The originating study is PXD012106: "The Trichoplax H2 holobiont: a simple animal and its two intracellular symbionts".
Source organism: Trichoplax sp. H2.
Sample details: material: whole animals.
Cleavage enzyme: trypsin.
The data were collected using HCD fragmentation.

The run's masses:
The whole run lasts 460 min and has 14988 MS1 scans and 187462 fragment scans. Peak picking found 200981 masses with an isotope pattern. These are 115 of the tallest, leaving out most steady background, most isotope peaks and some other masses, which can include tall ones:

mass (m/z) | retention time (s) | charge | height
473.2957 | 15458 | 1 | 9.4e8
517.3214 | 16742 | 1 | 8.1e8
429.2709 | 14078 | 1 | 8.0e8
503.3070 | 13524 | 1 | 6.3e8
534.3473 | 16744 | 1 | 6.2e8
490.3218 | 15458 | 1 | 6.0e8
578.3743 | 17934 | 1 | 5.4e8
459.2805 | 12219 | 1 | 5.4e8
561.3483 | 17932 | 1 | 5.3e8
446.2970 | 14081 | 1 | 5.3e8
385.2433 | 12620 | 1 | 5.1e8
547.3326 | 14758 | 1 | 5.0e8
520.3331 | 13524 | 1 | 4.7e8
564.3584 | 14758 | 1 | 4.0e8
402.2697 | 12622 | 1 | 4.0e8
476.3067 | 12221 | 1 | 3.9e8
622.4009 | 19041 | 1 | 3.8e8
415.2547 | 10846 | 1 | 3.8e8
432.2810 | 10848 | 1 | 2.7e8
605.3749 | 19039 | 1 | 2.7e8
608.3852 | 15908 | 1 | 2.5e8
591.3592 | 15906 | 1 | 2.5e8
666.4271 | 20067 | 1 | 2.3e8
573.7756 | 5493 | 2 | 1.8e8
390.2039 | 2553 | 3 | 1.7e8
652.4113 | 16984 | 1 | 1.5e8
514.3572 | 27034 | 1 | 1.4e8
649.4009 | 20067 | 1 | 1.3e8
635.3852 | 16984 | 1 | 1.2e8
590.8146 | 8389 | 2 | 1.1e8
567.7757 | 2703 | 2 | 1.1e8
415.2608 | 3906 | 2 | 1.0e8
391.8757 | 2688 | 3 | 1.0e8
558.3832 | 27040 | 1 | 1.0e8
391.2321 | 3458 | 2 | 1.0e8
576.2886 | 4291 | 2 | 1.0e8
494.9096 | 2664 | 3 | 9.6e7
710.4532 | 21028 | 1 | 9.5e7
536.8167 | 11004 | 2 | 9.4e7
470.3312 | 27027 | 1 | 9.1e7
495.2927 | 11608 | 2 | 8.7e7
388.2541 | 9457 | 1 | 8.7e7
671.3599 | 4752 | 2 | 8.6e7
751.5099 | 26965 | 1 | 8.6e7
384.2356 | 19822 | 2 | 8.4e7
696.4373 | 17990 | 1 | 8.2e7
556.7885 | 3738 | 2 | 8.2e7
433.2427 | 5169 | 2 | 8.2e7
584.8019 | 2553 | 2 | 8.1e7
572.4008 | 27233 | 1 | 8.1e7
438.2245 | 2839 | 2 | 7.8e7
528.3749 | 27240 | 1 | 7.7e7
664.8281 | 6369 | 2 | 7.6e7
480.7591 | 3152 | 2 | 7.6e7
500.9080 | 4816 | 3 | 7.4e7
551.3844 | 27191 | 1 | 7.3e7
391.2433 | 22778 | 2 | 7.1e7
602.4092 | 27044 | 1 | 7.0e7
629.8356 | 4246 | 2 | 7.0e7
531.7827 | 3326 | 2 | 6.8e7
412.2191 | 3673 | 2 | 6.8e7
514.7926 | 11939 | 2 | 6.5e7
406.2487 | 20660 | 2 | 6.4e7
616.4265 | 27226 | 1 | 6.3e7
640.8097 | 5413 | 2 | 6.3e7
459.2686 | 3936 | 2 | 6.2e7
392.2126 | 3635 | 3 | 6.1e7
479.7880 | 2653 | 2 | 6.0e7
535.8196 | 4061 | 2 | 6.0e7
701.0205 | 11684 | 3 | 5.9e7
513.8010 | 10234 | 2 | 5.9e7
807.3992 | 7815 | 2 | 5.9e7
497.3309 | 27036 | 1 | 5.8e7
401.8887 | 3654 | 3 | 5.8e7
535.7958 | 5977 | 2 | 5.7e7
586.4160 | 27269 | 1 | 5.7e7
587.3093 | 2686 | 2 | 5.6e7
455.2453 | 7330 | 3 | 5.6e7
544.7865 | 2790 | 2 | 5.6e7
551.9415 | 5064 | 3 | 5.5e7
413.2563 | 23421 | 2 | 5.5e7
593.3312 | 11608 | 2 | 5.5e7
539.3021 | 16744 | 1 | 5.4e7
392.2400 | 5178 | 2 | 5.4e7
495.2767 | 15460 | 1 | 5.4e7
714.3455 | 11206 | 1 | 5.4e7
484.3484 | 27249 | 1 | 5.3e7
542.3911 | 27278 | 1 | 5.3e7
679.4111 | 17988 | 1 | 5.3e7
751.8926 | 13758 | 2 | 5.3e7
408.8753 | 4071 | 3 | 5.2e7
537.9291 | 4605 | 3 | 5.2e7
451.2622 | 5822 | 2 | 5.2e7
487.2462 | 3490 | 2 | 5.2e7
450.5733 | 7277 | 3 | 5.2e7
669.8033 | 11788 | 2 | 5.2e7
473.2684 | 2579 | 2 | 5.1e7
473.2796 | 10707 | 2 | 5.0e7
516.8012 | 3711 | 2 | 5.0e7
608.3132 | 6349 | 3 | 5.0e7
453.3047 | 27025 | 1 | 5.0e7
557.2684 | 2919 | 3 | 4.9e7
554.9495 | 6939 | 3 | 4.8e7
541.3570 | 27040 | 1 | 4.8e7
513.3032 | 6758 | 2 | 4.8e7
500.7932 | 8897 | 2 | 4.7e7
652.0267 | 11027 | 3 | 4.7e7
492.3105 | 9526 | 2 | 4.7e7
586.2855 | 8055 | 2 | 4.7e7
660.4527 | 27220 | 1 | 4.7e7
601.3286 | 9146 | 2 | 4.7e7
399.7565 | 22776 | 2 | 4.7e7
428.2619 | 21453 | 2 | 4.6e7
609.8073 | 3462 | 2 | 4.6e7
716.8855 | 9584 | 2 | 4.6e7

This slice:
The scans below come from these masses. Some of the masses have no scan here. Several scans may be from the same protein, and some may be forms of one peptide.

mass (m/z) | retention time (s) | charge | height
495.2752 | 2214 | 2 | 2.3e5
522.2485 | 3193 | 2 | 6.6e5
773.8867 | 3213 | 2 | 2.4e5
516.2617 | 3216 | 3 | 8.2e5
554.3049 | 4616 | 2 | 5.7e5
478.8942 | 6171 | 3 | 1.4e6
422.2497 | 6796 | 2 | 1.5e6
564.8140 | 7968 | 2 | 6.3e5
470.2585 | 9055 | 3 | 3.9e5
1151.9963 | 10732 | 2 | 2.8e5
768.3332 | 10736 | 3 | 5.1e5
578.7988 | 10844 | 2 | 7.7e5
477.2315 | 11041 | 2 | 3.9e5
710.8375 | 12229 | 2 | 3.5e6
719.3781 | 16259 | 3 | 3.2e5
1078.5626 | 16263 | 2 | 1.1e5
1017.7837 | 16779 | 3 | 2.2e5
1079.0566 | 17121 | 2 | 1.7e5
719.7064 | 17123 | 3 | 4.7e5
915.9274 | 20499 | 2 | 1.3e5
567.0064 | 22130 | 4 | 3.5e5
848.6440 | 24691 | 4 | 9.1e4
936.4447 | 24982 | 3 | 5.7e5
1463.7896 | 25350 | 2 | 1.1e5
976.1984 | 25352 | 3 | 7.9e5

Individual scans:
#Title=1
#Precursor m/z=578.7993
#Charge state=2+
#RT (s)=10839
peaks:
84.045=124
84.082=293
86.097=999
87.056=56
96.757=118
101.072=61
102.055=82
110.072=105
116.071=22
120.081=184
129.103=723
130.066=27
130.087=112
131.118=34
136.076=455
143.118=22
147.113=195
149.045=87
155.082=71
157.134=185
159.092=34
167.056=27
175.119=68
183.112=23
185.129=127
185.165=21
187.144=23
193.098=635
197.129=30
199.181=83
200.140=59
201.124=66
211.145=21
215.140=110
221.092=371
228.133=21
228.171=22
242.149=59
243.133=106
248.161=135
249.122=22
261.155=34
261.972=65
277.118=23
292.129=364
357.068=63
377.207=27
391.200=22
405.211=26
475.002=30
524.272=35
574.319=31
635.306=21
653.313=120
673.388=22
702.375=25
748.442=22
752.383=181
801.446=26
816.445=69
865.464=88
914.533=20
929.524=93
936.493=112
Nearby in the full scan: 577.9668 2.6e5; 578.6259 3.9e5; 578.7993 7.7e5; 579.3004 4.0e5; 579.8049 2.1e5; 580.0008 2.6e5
Assignments: 147.113 -> y1 +K; 248.161 -> y2 +T; 377.207 -> y3 +E; 524.272 -> y4 +F; 653.313 -> y5 +E; 752.383 -> y6 +V; 865.464 -> y7 +L; 936.493 -> y8 +A; 221.092 -> b2 +GY; 292.129 -> b3 +A; 405.211 -> b4 +L; 129.103 -> y1-H2O; 130.087 -> y1-NH3; 635.306 -> y5-H2O; 193.098 -> a2; 157.134 -> internal AL-CO; 185.129 -> internal AL; 249.122 -> internal EF-CO; 277.118 -> internal EF; 84.045 -> imm(E-H2O); 84.082 -> imm(K-NH3); 86.097 -> imm(L/I); 102.055 -> imm(E); 120.081 -> imm(F); 136.076 -> imm(Y)
Assignment: GYALVEFETK
How sure: 0.99
Protein: RNA-binding protein 8A (TRIADDRAFT_63736, B3RRM4, Trichoplax adhaerens)

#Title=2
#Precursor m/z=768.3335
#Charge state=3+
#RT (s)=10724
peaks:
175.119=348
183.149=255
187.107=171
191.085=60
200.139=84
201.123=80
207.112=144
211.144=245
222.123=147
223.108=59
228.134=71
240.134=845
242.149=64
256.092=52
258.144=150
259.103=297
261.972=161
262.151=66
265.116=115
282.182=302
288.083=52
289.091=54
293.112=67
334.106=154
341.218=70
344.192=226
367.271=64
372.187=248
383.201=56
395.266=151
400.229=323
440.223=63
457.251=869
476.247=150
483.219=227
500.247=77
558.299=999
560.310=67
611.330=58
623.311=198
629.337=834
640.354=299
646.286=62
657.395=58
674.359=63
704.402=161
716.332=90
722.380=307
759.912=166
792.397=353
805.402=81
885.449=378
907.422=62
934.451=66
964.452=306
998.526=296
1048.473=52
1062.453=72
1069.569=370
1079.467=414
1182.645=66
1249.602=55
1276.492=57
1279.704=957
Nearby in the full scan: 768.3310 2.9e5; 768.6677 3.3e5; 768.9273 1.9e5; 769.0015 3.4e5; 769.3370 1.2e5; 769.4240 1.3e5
Assignments: 175.119 -> y1 +R; 400.229 -> y3 +PQ; 457.251 -> y4 +G; 558.299 -> y5 +T; 629.337 -> y6 +A; 792.397 -> y7 +Y; 907.422 -> y8 +D; 964.452 -> y9 +G; 1079.467 -> y10 +D; 259.103 -> b3 +GSN; 372.187 -> b4 +L; 500.247 -> b5 +Q; 383.201 -> y3-NH3; 440.223 -> y4-NH3; 611.330 -> y6-H2O; 1062.453 -> y10-NH3; 483.219 -> b5-NH3; 646.286 -> b6-NH3; 344.192 -> a4; 200.139 -> internal NL-CO; 228.134 -> internal NL; 242.149 -> internal LQ; 265.116 -> internal YE-CO; 288.083 -> internal DGD; 293.112 -> internal YE; 334.106 -> internal SMD
Assignment: GSNLQYESMDVDGDYATGPQR
How sure: 0.99
Protein: RNA-binding protein 8A (TRIADDRAFT_63736, B3RRM4, Trichoplax adhaerens)

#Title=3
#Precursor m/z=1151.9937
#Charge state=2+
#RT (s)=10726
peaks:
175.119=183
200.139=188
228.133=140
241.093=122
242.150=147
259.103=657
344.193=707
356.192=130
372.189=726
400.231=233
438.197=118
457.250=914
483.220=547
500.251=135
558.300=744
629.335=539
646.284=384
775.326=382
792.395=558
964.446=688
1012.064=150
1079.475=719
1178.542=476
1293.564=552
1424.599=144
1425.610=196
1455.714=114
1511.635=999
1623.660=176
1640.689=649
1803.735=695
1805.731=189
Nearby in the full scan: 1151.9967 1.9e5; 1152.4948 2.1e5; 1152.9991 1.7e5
Same neutral mass as scan 2, in a different charge state and at about the same time. Recurring here: that scan's y1, y3, y4, y5, y6, y7, y9 and y10.
Assignments: 175.119 -> y1 +R; 400.231 -> y3 +PQ; 457.250 -> y4 +G; 558.300 -> y5 +T; 629.335 -> y6 +A; 792.395 -> y7 +Y; 964.446 -> y9 +GD; 1079.475 -> y10 +D; 1178.542 -> y11 +V; 1293.564 -> y12 +D; 1424.599 -> y13 +M; 1511.635 -> y14 +S; 1640.689 -> y15 +E; 1803.735 -> y16 +Y; 259.103 -> b3 +GSN; 372.189 -> b4 +L; 500.251 -> b5 +Q; 1623.660 -> y15-NH3; 241.093 -> b3-H2O; 483.220 -> b5-NH3; 646.284 -> b6-NH3; 775.326 -> b7-NH3; 344.193 -> a4; 200.139 -> internal NL-CO; 228.133 -> internal NL; 242.150 -> internal LQ; 356.192 -> internal NLQ; 1425.610 -> y13 iso1
Assignment: GSNLQYESMDVDGDYATGPQR
How sure: 0.99
Protein: RNA-binding protein 8A (TRIADDRAFT_63736, B3RRM4, Trichoplax adhaerens)

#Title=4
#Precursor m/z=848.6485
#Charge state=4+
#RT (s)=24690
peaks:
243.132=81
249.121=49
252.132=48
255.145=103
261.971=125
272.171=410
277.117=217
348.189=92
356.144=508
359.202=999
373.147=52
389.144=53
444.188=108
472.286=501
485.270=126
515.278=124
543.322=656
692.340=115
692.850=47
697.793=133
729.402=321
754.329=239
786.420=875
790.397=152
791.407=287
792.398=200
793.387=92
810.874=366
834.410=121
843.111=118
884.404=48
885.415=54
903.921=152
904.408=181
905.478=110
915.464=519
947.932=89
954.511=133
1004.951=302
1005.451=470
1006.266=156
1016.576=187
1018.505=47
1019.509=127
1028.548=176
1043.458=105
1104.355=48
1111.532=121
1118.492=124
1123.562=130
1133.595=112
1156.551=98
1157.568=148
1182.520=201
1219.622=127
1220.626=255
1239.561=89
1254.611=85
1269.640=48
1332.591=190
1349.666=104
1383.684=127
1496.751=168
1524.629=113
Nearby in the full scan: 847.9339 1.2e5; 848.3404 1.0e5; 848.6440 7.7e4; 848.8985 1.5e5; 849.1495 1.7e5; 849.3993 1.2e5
Assignments: 272.171 -> y2 +PR; 359.202 -> y3 +S; 472.286 -> y4 +I; 543.322 -> y5 +A; 729.402 -> y6 +W; 786.420 -> y7 +G; 915.464 -> y8 +E; 1028.548 -> y9 +I; 1383.684 -> y12 +PEE; 692.340 -> y12^2; 485.270 -> b4; 834.410 -> b7 +PHD; 697.793 -> b12^2; 754.329 -> b13^2 +L; 810.874 -> b14^2 +L; 903.921 -> b15^2 +W; 1004.951 -> b17^2 +SD; 1182.520 -> b20^2 +PEE; 255.145 -> y2-NH3; 243.132 -> internal EI; 356.144 -> internal PEE; 373.147 -> internal EGW; 389.144 -> internal C(cam)DL; 444.188 -> internal EGWA; 1005.451 -> b17^2 iso1
Assignment: KQEVPHDGPMC(cam)DLLWSDPEEIEGWAISPR
How sure: 0.99
Protein: Serine/threonine-protein phosphatase (TRIADDRAFT_64151, B3S495, Trichoplax adhaerens)

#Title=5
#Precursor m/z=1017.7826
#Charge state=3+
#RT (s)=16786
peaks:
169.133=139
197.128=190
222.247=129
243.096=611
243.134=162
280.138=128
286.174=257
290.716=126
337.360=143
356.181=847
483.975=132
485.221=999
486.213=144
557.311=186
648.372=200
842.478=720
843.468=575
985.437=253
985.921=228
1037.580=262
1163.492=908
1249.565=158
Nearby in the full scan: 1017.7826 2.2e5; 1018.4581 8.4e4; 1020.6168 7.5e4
Assignments: 1163.492 -> y20^2; 243.096 -> b2 +(ac)-AE; 356.181 -> b3 +L; 485.221 -> b4 +E; 243.134 -> internal EL
Assignment: (ac)-AELELQPTAEERDEFQMDDGDDSIQK
How sure: 0.60
Protein: RNA-binding protein 8A (TRIADDRAFT_63736, B3RRM4, Trichoplax adhaerens), if the peptide is right

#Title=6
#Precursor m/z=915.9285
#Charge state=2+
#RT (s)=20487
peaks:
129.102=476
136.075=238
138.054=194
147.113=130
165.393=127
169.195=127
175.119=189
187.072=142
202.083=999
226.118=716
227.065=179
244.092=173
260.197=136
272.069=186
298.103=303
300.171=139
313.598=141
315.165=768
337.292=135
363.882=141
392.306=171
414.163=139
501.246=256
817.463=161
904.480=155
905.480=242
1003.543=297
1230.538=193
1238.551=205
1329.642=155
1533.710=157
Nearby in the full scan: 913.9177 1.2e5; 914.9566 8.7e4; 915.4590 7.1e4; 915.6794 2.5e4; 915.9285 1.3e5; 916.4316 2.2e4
Assignments: nothing assigned
Assignment: no peptide assigned

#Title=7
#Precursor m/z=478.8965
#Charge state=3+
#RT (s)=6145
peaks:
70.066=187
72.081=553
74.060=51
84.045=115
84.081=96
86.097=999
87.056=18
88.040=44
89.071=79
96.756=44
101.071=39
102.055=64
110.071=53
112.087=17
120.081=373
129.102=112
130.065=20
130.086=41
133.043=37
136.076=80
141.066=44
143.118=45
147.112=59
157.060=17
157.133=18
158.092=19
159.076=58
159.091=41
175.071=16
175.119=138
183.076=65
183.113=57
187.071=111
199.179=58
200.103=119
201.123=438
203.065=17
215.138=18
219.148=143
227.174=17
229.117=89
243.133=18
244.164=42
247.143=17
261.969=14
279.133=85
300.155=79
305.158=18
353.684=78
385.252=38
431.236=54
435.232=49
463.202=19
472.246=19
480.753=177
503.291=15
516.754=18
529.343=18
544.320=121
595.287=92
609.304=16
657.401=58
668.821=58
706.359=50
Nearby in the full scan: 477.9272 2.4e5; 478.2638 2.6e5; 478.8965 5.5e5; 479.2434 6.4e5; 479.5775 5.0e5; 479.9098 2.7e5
Assignments: 147.112 -> y1 +K; 74.060 -> y1^2; 244.164 -> y2 +P; 472.246 -> y4 +NN; 609.304 -> y5 +H; 305.158 -> y5^2; 706.359 -> y6 +P; 353.684 -> y6^2; 229.117 -> b2 +DL; 300.155 -> b3 +A; 129.102 -> y1-H2O; 130.086 -> y1-NH3; 88.040 -> a1; 201.123 -> a2; 463.202 -> internal PHNN; 70.066 -> imm(P); 84.045 -> imm(Q-NH3); 84.081 -> imm(K-NH3); 86.097 -> imm(L/I); 87.056 -> imm(N); 101.071 -> imm(Q); 110.071 -> imm(H); 159.091 -> imm(W)
Assignment: DLAQWDPHNNPK
How sure: 0.99
Protein: U1 small nuclear ribonucleoprotein 70 kDa (TRIADDRAFT_51837, B3RL10, Trichoplax adhaerens)

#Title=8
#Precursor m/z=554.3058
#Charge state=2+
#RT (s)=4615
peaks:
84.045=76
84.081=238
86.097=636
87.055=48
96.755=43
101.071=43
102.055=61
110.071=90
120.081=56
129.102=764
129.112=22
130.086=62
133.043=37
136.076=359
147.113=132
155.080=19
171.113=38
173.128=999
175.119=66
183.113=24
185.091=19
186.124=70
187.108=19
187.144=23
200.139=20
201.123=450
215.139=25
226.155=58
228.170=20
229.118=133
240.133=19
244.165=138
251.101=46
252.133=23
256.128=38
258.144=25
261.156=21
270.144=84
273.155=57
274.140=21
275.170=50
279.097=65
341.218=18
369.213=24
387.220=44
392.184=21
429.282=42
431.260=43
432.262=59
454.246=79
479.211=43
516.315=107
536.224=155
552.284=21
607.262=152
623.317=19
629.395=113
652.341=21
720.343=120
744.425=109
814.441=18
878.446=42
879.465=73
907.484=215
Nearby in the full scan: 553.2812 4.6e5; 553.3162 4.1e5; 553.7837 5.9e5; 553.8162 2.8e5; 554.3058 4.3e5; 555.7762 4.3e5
Assignments: 147.113 -> y1 +K; 244.165 -> y2 +P; 429.282 -> y4 +GK; 516.315 -> y5 +S; 629.395 -> y6 +L; 744.425 -> y7 +D; 907.484 -> y8 +Y; 454.246 -> y8^2; 201.123 -> b2 +SI; 479.211 -> b4 +YD; 129.102 -> y1-H2O; 130.086 -> y1-NH3; 226.155 -> y2-H2O; 183.113 -> b2-H2O; 173.128 -> a2; 186.124 -> internal GK; 229.118 -> internal DL; 240.133 -> internal LSG-H2O; 251.101 -> internal YD-CO; 258.144 -> internal LSG; 273.155 -> internal SGK; 279.097 -> internal YD; 392.184 -> internal IYD; 84.081 -> imm(K-NH3); 86.097 -> imm(L/I); 136.076 -> imm(Y)
Assignment: SIYDLSGKPK
How sure: 0.99
Protein: U1 small nuclear ribonucleoprotein 70 kDa (TRIADDRAFT_51837, B3RL10, Trichoplax adhaerens)

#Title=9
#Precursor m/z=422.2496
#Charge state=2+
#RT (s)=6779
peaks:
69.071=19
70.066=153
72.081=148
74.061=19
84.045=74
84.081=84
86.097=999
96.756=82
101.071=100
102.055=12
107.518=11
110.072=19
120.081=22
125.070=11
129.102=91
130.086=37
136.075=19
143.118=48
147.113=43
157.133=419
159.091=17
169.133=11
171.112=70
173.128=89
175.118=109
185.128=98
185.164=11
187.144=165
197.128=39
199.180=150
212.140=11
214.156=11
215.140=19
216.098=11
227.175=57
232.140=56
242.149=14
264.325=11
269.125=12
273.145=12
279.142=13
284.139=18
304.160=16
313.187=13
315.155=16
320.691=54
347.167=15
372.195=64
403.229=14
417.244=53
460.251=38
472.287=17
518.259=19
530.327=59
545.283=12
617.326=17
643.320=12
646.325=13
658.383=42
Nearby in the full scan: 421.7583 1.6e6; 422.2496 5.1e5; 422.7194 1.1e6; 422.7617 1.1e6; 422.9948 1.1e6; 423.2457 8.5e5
Assignments: 175.118 -> y1 +R; 304.160 -> y2 +E; 403.229 -> y3 +V; 518.259 -> y4 +D; 617.326 -> y5 +V; 227.175 -> b2 +IL; 199.180 -> a2; 72.081 -> imm(V); 84.045 -> imm(E-H2O); 86.097 -> imm(L/I); 102.055 -> imm(E)
Assignment: ILVDVER
How sure: 0.75
Protein: U1 small nuclear ribonucleoprotein 70 kDa (TRIADDRAFT_51837, B3RL10, Trichoplax adhaerens), if the peptide is right
Probable second peptide in the scan: AIQILER [z=2] - 185.128 -> b2; 313.187 -> b3; 417.244 -> y3; 530.327 -> y4; 658.383 -> y5

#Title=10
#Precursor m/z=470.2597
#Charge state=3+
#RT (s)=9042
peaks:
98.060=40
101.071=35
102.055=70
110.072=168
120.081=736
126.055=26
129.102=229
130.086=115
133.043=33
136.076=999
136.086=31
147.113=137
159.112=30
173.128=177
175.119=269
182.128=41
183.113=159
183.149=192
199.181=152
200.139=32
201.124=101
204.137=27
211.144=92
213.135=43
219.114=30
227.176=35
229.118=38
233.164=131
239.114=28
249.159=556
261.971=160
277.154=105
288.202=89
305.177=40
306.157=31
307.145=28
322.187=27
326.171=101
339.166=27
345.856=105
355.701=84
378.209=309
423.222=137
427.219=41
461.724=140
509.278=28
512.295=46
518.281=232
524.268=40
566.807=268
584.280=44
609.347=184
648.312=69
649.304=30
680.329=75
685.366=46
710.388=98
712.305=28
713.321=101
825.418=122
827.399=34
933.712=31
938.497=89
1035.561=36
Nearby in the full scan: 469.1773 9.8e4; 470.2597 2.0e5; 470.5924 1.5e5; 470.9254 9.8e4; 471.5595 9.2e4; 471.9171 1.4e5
Assignments: 175.119 -> y1 +R; 288.202 -> y2 +L; 213.135 -> y3^2 +H; 512.295 -> y4 +S; 609.347 -> y5 +P; 305.177 -> y5^2; 710.388 -> y6 +T; 355.701 -> y6^2; 825.418 -> y7 +D; 938.497 -> y8 +L; 1035.561 -> y9 +P; 518.281 -> y9^2; 345.856 -> y9^3; 566.807 -> y10^2 +P; 378.209 -> y10^3; 277.154 -> b2 +YL; 509.278 -> y9-H2O^2; 249.159 -> a2; 183.149 -> internal LP-CO; 201.124 -> internal LD-CO; 211.144 -> internal LP; 229.118 -> internal LD; 326.171 -> internal PLD; 423.222 -> internal PPLD; 427.219 -> internal PLDT; 524.268 -> internal PPLDT; 110.072 -> imm(H); 136.076 -> imm(Y)
Assignment: YLPPLDTPSHLR
How sure: 0.99
Protein: U1 small nuclear ribonucleoprotein 70 kDa (TRIADDRAFT_51837, B3RL10, Trichoplax adhaerens)

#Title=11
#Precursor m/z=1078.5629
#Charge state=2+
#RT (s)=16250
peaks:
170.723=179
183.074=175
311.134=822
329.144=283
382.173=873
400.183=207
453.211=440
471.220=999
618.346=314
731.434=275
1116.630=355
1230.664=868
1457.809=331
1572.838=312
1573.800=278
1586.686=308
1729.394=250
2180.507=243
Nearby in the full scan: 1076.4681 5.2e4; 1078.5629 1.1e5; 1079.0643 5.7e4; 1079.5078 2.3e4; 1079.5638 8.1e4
Assignments: 618.346 -> y5; 731.434 -> y6 +L; 1116.630 -> y10; 1230.664 -> y11 +N; 1457.809 -> y13 +NL; 1572.838 -> y14 +D; 329.144 -> b3 +EAQ; 400.183 -> b4 +A; 471.220 -> b5 +A; 183.074 -> b2-H2O; 311.134 -> b3-H2O; 382.173 -> b4-H2O; 453.211 -> b5-H2O
Assignment: EAQAAIDNLNGTNLLEQTIK
How sure: 0.90
Protein: RNA-binding protein 8A (TRIADDRAFT_63736, B3RRM4, Trichoplax adhaerens)

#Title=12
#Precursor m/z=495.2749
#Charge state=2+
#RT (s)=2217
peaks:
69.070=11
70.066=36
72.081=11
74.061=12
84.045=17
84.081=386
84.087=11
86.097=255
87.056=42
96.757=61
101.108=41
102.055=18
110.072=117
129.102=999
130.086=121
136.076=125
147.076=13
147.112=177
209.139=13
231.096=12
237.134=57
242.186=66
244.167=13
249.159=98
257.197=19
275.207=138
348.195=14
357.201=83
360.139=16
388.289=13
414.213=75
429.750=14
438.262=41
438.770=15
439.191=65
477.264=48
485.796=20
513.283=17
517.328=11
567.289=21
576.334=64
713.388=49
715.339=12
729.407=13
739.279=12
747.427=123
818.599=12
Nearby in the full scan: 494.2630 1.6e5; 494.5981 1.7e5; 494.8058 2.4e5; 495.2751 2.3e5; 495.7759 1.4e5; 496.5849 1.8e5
Assignments: 147.112 -> y1 +K; 275.207 -> y2 +K; 477.264 -> y4 +SD; 576.334 -> y5 +V; 713.388 -> y6 +H; 357.201 -> y6^2; 414.213 -> b3 +LYH; 513.283 -> b4 +V; 715.339 -> b6 +SD; 129.102 -> y1-H2O; 130.086 -> y1-NH3; 257.197 -> y2-H2O; 348.195 -> y6-H2O^2; 249.159 -> a2; 439.191 -> internal HVSD; 72.081 -> imm(V); 84.081 -> imm(K-NH3); 86.097 -> imm(L/I); 101.108 -> imm(K); 110.072 -> imm(H); 136.076 -> imm(Y)
Assignment: LYHVSDKK
How sure: 0.50
Alternatives: LHYVSDKK (prob. 0.25)
The peaks leave doubt about the order of one residue pair.

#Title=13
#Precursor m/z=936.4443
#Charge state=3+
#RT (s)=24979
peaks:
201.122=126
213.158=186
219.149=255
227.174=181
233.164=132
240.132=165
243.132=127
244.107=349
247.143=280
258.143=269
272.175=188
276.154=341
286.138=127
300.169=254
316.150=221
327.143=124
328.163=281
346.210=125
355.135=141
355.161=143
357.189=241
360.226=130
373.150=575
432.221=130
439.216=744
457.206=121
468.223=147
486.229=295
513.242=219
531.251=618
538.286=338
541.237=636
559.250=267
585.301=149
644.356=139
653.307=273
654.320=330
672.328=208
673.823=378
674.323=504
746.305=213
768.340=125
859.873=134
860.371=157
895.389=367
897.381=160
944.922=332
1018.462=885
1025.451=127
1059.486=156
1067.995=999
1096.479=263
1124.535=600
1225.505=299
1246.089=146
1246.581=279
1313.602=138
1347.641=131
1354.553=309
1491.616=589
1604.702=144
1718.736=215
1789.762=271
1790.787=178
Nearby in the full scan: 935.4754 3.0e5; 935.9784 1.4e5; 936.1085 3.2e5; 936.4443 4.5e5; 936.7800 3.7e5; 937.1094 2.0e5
Assignments: 276.154 -> y2 +EK; 439.216 -> y3 +Y; 538.286 -> y4 +V; 653.307 -> y5 +D; 768.340 -> y6 +D; 897.381 -> y7 +E; 1025.451 -> y8 +Q; 1096.479 -> y9 +A; 1225.505 -> y10 +E; 1354.553 -> y11 +E; 1491.616 -> y12 +H; 746.305 -> y12^2; 1604.702 -> y13 +I; 1718.736 -> y14 +N; 859.873 -> y14^2; 1789.762 -> y15 +A; 895.389 -> y15^2; 944.922 -> y16^2 +V; 1018.462 -> y17^2 +F; 1067.995 -> y18^2 +V; 1124.535 -> y19^2 +I; 1246.089 -> y21^2 +GW; 316.150 -> b3 +SVE; 559.250 -> b5 +GW; 672.328 -> b6 +I; 258.143 -> y2-H2O; 1059.486 -> y18-NH3^2; 355.161 -> b4-H2O; 541.237 -> b5-H2O; 654.320 -> b6-H2O; 531.251 -> a5; 213.158 -> internal IV; 219.149 -> internal VF-CO; 244.107 -> internal GW; 247.143 -> internal VF; 272.175 -> internal WI-CO; 286.138 -> internal VEG; 300.169 -> internal WI; 346.210 -> internal VFV; 355.135 -> internal EGW-H2O; 357.189 -> internal GWI; 360.226 -> internal IVF; 373.150 -> internal EGW; 432.221 -> internal FVAN; 486.229 -> internal EGWI; 860.371 -> y14^2 iso1; 1246.581 -> y21^2 iso1
Assignment: SVEGWIVFVANIHEEAQEDDVYEK at M+1
How sure: 0.99
Protein: RNA-binding protein 8A (TRIADDRAFT_63736, B3RRM4, Trichoplax adhaerens)

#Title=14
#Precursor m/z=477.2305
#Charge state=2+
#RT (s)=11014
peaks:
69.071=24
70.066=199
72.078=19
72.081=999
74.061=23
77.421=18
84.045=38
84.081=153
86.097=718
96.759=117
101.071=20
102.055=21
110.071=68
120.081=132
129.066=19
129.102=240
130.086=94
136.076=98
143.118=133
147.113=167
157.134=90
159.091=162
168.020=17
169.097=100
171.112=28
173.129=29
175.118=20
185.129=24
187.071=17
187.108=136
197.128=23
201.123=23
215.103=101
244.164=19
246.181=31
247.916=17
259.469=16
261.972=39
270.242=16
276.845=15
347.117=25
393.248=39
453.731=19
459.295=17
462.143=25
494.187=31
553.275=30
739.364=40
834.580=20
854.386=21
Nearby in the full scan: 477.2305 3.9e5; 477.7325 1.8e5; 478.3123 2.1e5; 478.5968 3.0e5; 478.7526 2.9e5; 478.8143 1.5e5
Assignments: 147.113 -> y1 +K; 246.181 -> y2 +V; 393.248 -> y3 +F; 553.275 -> y4 +C(cam); 739.364 -> y5 +W; 854.386 -> y6 +D; 215.103 -> b2 +VD; 129.102 -> y1-H2O; 130.086 -> y1-NH3; 187.108 -> a2; 347.117 -> internal WC(cam); 462.143 -> internal DWC(cam); 494.187 -> internal WC(cam)F; 72.081 -> imm(V); 84.081 -> imm(K-NH3); 120.081 -> imm(F); 159.091 -> imm(W)
Assignment: VDWC(cam)FVK
How sure: 0.99
Protein: RNA-binding protein 8A (TRIADDRAFT_63736, B3RRM4, Trichoplax adhaerens)

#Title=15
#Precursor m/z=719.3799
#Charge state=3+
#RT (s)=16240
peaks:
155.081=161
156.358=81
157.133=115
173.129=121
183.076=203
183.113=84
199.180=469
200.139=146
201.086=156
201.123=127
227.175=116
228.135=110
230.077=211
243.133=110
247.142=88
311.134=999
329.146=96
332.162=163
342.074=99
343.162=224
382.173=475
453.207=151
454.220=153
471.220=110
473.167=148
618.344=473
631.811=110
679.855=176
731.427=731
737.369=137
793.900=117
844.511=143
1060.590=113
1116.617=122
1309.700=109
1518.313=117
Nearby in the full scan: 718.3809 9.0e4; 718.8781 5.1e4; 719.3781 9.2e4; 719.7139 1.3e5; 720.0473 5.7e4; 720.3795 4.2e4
Same neutral mass as scan 11, in a different charge state and at about the same time. The peaks in common include that scan's b3, b5, y5, y6 and y10.
Assignments: 618.344 -> y5; 731.427 -> y6 +L; 844.511 -> y7 +L; 1116.617 -> y10 +GTN; 201.086 -> b2 +EA; 329.146 -> b3 +Q; 471.220 -> b5 +AA; 183.076 -> b2-H2O; 311.134 -> b3-H2O; 382.173 -> b4-H2O; 453.207 -> b5-H2O; 199.180 -> internal LL-CO; 200.139 -> internal NL-CO; 227.175 -> internal LL; 228.135 -> internal NL; 230.077 -> internal DN; 243.133 -> internal LE; 343.162 -> internal IDN
Assignment: EAQAAIDNLNGTNLLEQTIK
How sure: 0.90
Protein: RNA-binding protein 8A (TRIADDRAFT_63736, B3RRM4, Trichoplax adhaerens)

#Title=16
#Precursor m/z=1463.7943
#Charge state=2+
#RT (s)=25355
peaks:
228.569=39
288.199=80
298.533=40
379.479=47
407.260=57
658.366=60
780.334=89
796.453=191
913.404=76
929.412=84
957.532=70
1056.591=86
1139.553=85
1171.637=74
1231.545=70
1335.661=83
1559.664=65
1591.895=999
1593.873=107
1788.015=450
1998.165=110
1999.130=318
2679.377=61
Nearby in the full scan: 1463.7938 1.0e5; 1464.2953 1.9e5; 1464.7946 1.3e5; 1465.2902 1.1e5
Assignments: 288.199 -> y2 +RL; 957.532 -> y8; 1056.591 -> y9 +V; 1171.637 -> y10 +D; 1591.895 -> y14; 796.453 -> y14^2; 1788.015 -> y16 +PV; 1998.165 -> y18 +PL; 929.412 -> b9; 1139.553 -> b11 +PL; 1335.661 -> b13 +PV; 407.260 -> internal PLPV
Assignment: LLSADEEGNPLPVPPLIDVGELEQLRL
How sure: 0.90
Protein: HotDog ACOT-type domain-containing protein (TRIADDRAFT_26354, B3RYU3, Trichoplax adhaerens)

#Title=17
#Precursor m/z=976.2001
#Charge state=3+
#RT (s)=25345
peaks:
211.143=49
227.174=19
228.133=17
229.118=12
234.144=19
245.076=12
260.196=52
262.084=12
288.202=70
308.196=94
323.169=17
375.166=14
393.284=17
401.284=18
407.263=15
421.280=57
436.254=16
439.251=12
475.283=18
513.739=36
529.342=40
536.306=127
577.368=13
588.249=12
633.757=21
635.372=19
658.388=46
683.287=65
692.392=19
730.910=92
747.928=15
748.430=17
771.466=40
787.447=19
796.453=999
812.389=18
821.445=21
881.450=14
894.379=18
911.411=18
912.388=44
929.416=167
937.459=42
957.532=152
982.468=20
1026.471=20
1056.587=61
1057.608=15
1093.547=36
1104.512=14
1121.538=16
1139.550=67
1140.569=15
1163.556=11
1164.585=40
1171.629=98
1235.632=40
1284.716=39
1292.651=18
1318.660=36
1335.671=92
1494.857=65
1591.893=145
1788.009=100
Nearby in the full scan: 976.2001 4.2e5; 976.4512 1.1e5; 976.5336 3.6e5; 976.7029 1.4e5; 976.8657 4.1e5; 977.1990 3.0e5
The same neutral mass as scan 16, in a different charge state and at about the same time. Shared peaks include scan 16's b13, y2, y8, y9, y10, y14, y14^2 and y16.
Assignments: 288.202 -> y2 +RL; 401.284 -> y3 +L; 529.342 -> y4 +Q; 658.388 -> y5 +E; 771.466 -> y6 +L; 957.532 -> y8 +GE; 1056.587 -> y9 +V; 1171.629 -> y10 +D; 1284.716 -> y11 +I; 1494.857 -> y13 +PL; 747.928 -> y13^2; 1591.893 -> y14 +P; 796.453 -> y14^2; 1788.009 -> y16 +PV; 227.174 -> b2 +LL; 929.416 -> b9; 1026.471 -> b10 +P; 1139.550 -> b11 +L; 1335.671 -> b13 +PV; 787.447 -> y14-H2O^2; 911.411 -> b9-H2O; 912.388 -> b9-NH3; 1121.538 -> b11-H2O; 1318.660 -> b13-NH3; 211.143 -> internal PL; 229.118 -> internal ID; 245.076 -> internal DE; 308.196 -> internal PLP; 407.263 -> internal PLPV; 421.280 -> internal PPLI; 439.251 -> internal PLID; 536.306 -> internal PPLID; 635.372 -> internal PPLIDV; 748.430 -> y13^2 iso1
Assignment: LLSADEEGNPLPVPPLIDVGELEQLRL
How sure: 0.99
Protein: HotDog ACOT-type domain-containing protein (TRIADDRAFT_26354, B3RYU3, Trichoplax adhaerens)

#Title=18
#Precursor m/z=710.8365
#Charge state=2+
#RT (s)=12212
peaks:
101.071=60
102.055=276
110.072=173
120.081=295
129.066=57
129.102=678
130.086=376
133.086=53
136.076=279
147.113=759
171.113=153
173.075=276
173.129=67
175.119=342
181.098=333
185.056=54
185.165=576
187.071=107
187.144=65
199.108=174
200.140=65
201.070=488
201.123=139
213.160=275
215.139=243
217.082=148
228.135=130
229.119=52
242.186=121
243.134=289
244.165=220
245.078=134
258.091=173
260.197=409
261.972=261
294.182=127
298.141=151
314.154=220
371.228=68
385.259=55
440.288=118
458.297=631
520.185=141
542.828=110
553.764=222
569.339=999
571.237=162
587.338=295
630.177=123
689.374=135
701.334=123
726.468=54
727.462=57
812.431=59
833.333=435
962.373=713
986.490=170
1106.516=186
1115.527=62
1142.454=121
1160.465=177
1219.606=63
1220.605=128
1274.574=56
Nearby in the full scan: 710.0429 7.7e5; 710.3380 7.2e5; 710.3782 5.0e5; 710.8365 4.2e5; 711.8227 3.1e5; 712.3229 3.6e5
Assignments: nothing assigned
Assignment: unknown

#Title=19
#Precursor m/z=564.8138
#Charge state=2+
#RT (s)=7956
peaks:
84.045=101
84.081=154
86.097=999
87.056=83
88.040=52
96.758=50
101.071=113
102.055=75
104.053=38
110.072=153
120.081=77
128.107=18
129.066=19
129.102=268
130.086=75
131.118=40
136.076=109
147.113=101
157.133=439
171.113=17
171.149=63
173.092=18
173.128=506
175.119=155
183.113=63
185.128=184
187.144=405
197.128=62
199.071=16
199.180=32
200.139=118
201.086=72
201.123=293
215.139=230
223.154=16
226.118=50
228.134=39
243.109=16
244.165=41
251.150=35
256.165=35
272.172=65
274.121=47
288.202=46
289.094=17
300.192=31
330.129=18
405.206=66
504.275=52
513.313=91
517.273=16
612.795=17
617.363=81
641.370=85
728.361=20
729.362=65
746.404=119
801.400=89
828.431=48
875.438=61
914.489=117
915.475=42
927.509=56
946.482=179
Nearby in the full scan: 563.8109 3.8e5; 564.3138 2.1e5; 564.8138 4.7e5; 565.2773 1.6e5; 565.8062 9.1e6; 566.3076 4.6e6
Assignments: 175.119 -> y1 +R; 272.172 -> y2 +P; 513.313 -> y5 +GAL; 641.370 -> y6 +Q; 801.400 -> y7 +C(cam); 914.489 -> y8 +L; 215.139 -> b2 +TI; 197.128 -> b2-H2O; 187.144 -> a2; 84.045 -> imm(Q-NH3); 86.097 -> imm(L/I); 101.071 -> imm(Q)
Assignment: TILC(cam)QGALPR
How sure: 0.99
Protein: FZ domain-containing protein (TRIADDRAFT_54735, B3RSU7, Trichoplax adhaerens)
Probable second peptide in the scan: AIAEELVTER [z=2] - 185.128 -> b2; 256.165 -> b3; 405.206 -> y3; 504.275 -> y4; 617.363 -> y5; 746.404 -> y6; 946.482 -> y8

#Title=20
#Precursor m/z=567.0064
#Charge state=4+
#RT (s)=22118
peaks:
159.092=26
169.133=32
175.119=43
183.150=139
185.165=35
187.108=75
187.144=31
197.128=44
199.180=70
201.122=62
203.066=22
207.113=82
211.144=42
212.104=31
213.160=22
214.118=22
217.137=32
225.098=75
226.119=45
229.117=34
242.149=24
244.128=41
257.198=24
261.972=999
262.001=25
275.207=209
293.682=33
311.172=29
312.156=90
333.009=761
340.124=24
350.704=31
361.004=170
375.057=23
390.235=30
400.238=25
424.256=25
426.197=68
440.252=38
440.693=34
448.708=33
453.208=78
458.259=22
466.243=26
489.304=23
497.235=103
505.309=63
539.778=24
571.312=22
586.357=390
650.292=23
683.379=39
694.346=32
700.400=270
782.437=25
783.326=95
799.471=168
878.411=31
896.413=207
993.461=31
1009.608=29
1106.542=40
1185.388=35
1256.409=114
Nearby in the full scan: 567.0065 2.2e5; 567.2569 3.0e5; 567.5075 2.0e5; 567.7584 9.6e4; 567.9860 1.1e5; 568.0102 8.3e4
Assignments: nothing assigned
Assignment: unassigned

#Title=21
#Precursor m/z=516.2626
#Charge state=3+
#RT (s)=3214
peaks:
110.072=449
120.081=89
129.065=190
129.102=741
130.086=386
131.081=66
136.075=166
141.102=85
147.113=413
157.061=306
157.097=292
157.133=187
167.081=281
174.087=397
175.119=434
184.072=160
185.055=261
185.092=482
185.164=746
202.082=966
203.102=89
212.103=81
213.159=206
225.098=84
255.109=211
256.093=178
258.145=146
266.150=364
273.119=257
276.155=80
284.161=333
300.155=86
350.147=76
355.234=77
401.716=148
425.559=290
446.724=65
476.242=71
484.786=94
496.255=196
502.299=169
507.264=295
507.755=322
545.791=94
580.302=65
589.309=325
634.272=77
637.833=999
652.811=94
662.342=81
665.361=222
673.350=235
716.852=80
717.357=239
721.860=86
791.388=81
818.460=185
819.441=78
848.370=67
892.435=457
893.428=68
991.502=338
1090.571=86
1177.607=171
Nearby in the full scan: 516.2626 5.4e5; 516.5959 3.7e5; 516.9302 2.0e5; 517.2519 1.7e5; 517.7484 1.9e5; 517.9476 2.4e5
Assignments: 147.113 -> y1 +K; 276.155 -> y2 +E; 203.102 -> y3^2 +E; 662.342 -> y5 +TR; 791.388 -> y6 +E; 892.435 -> y7 +T; 446.724 -> y7^2; 991.502 -> y8 +V; 496.255 -> y8^2; 1090.571 -> y9 +V; 545.791 -> y9^2; 1177.607 -> y10 +S; 589.309 -> y10^2; 637.833 -> y11^2 +P; 425.559 -> y11^3; 673.350 -> y12^2 +A; 202.082 -> b2 +NS; 273.119 -> b3 +A; 129.102 -> y1-H2O; 130.086 -> y1-NH3; 258.145 -> y2-H2O; 580.302 -> y10-H2O^2; 184.072 -> b2-H2O; 185.055 -> b2-NH3; 255.109 -> b3-H2O; 256.093 -> b3-NH3; 174.087 -> a2; 157.097 -> internal PS-CO; 167.081 -> internal PS-H2O; 185.092 -> internal PS; 266.150 -> internal PSV-H2O; 284.161 -> internal PSV
Assignment: NSAPSVVTETREEK
How sure: 0.99
Protein: U1 small nuclear ribonucleoprotein 70 kDa (TRIADDRAFT_51837, B3RL10, Trichoplax adhaerens)

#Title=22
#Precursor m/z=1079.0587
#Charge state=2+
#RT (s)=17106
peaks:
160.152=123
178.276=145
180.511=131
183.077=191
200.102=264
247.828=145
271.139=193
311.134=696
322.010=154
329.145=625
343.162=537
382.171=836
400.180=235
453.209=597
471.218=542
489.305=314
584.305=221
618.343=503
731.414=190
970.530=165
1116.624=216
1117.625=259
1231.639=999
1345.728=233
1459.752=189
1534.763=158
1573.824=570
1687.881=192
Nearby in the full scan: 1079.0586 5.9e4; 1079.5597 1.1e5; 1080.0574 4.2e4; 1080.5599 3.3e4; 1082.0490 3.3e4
Compared with scan 15, this peptide measures about 0.98 Da heavier. Recurring here: scan 15's b3, b5, y5 and y10.
Assignments: 489.305 -> y4; 618.343 -> y5 +E; 1116.624 -> y10; 1231.639 -> y11 +N(deam); 1573.824 -> y14 +DNL; 329.145 -> b3 +EAQ; 400.180 -> b4 +A; 471.218 -> b5 +A; 584.305 -> b6 +I; 183.077 -> b2-H2O; 311.134 -> b3-H2O; 382.171 -> b4-H2O; 453.209 -> b5-H2O; 200.102 -> internal AQ; 271.139 -> internal AQA; 343.162 -> internal IDN; 1117.625 -> y10 iso1
Assignment: EAQAAIDNLN(deam)GTNLLEQTIK
How sure: 0.85
Protein: RNA-binding protein 8A (TRIADDRAFT_63736, B3RRM4, Trichoplax adhaerens)

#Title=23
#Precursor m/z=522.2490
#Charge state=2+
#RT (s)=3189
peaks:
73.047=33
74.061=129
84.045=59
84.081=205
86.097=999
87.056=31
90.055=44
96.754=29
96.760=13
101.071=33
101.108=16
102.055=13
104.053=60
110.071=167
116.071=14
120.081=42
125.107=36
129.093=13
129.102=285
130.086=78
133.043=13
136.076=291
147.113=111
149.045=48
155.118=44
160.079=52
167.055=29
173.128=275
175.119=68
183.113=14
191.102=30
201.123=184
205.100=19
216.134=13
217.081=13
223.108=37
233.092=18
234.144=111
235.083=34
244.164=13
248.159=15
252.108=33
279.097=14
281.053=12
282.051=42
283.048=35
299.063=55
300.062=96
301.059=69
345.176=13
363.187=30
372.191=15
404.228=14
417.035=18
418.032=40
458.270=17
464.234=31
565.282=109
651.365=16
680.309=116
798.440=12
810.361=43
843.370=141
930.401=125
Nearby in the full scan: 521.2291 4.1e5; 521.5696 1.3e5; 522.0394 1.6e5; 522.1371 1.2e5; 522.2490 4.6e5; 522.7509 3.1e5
Assignments: 147.113 -> y1 +K; 234.144 -> y2 +S; 363.187 -> y3 +E; 464.234 -> y4 +T; 565.282 -> y5 +T; 680.309 -> y6 +D; 843.370 -> y7 +Y; 930.401 -> y8 +S; 201.123 -> b2 +LS; 129.102 -> y1-H2O; 130.086 -> y1-NH3; 216.134 -> y2-H2O; 345.176 -> y3-H2O; 183.113 -> b2-H2O; 173.128 -> a2; 217.081 -> internal DT; 279.097 -> internal YD; 74.061 -> imm(T); 84.045 -> imm(E-H2O); 84.081 -> imm(K-NH3); 86.097 -> imm(L/I); 101.108 -> imm(K); 102.055 -> imm(E); 136.076 -> imm(Y)
Assignment: LSYDTTESK
How sure: 0.99
Protein: U1 small nuclear ribonucleoprotein 70 kDa (TRIADDRAFT_51837, B3RL10, Trichoplax adhaerens)

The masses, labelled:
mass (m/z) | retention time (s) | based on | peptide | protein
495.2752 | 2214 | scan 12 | LYHVSDKK (only a guess) | -
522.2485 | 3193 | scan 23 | LSYDTTESK | U1 small nuclear ribonucleoprotein 70 kDa (B3RL10)
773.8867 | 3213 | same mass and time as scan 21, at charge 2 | NSAPSVVTETREEK | U1 small nuclear ribonucleoprotein 70 kDa (B3RL10)
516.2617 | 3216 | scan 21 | NSAPSVVTETREEK | U1 small nuclear ribonucleoprotein 70 kDa (B3RL10)
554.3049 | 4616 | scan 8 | SIYDLSGKPK | U1 small nuclear ribonucleoprotein 70 kDa (B3RL10)
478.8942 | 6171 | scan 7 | DLAQWDPHNNPK | U1 small nuclear ribonucleoprotein 70 kDa (B3RL10)
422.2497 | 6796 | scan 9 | ILVDVER (uncertain) | U1 small nuclear ribonucleoprotein 70 kDa (B3RL10), if the peptide is right
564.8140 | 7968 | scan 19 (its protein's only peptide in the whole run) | TILC(cam)QGALPR | FZ domain-containing protein (B3RSU7) (rests on one peptide)
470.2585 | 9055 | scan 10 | YLPPLDTPSHLR | U1 small nuclear ribonucleoprotein 70 kDa (B3RL10)
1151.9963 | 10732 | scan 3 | GSNLQYESMDVDGDYATGPQR | RNA-binding protein 8A (B3RRM4)
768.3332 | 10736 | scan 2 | GSNLQYESMDVDGDYATGPQR | RNA-binding protein 8A (B3RRM4)
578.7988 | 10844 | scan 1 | GYALVEFETK | RNA-binding protein 8A (B3RRM4)
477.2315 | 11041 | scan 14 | VDWC(cam)FVK | RNA-binding protein 8A (B3RRM4)
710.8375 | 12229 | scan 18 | no label | -
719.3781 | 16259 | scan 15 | EAQAAIDNLNGTNLLEQTIK | RNA-binding protein 8A (B3RRM4)
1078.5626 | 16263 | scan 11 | EAQAAIDNLNGTNLLEQTIK | RNA-binding protein 8A (B3RRM4)
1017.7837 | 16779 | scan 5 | (ac)-AELELQPTAEERDEFQMDDGDDSIQK (uncertain) | RNA-binding protein 8A (B3RRM4), if the peptide is right
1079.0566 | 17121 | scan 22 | EAQAAIDNLN(deam)GTNLLEQTIK | RNA-binding protein 8A (B3RRM4)
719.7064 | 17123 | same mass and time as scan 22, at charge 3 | EAQAAIDNLN(deam)GTNLLEQTIK | RNA-binding protein 8A (B3RRM4)
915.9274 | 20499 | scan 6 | no label | -
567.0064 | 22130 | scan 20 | no label | -
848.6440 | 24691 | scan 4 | KQEVPHDGPMC(cam)DLLWSDPEEIEGWAISPR | Serine/threonine-protein phosphatase (B3S495)
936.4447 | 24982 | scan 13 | SVEGWIVFVANIHEEAQEDDVYEK at M+1 | RNA-binding protein 8A (B3RRM4)
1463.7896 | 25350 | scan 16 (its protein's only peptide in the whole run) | LLSADEEGNPLPVPPLIDVGELEQLRL | HotDog ACOT-type domain-containing protein (B3RYU3) (rests on one peptide)
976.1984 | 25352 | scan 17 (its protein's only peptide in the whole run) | LLSADEEGNPLPVPPLIDVGELEQLRL | HotDog ACOT-type domain-containing protein (B3RYU3) (rests on one peptide)

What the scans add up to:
- Scans 1, 2, 3, 11, 13, 14, 15 and 22: 5 peptides of RNA-binding protein 8A (TRIADDRAFT_63736, B3RRM4, Trichoplax adhaerens). These scans cover residues 49-93, 116-125 and 127-153 of its 170 residues. Scan 5 may belong here too.
- Scans 7, 8, 10, 21 and 23: 5 peptides of U1 small nuclear ribonucleoprotein 70 kDa (TRIADDRAFT_51837, B3RL10, Trichoplax adhaerens). These scans cover residues 21-32, 52-65, 84-95, 109-117 and 133-142 of its 342 residues. Scan 9 may belong here too.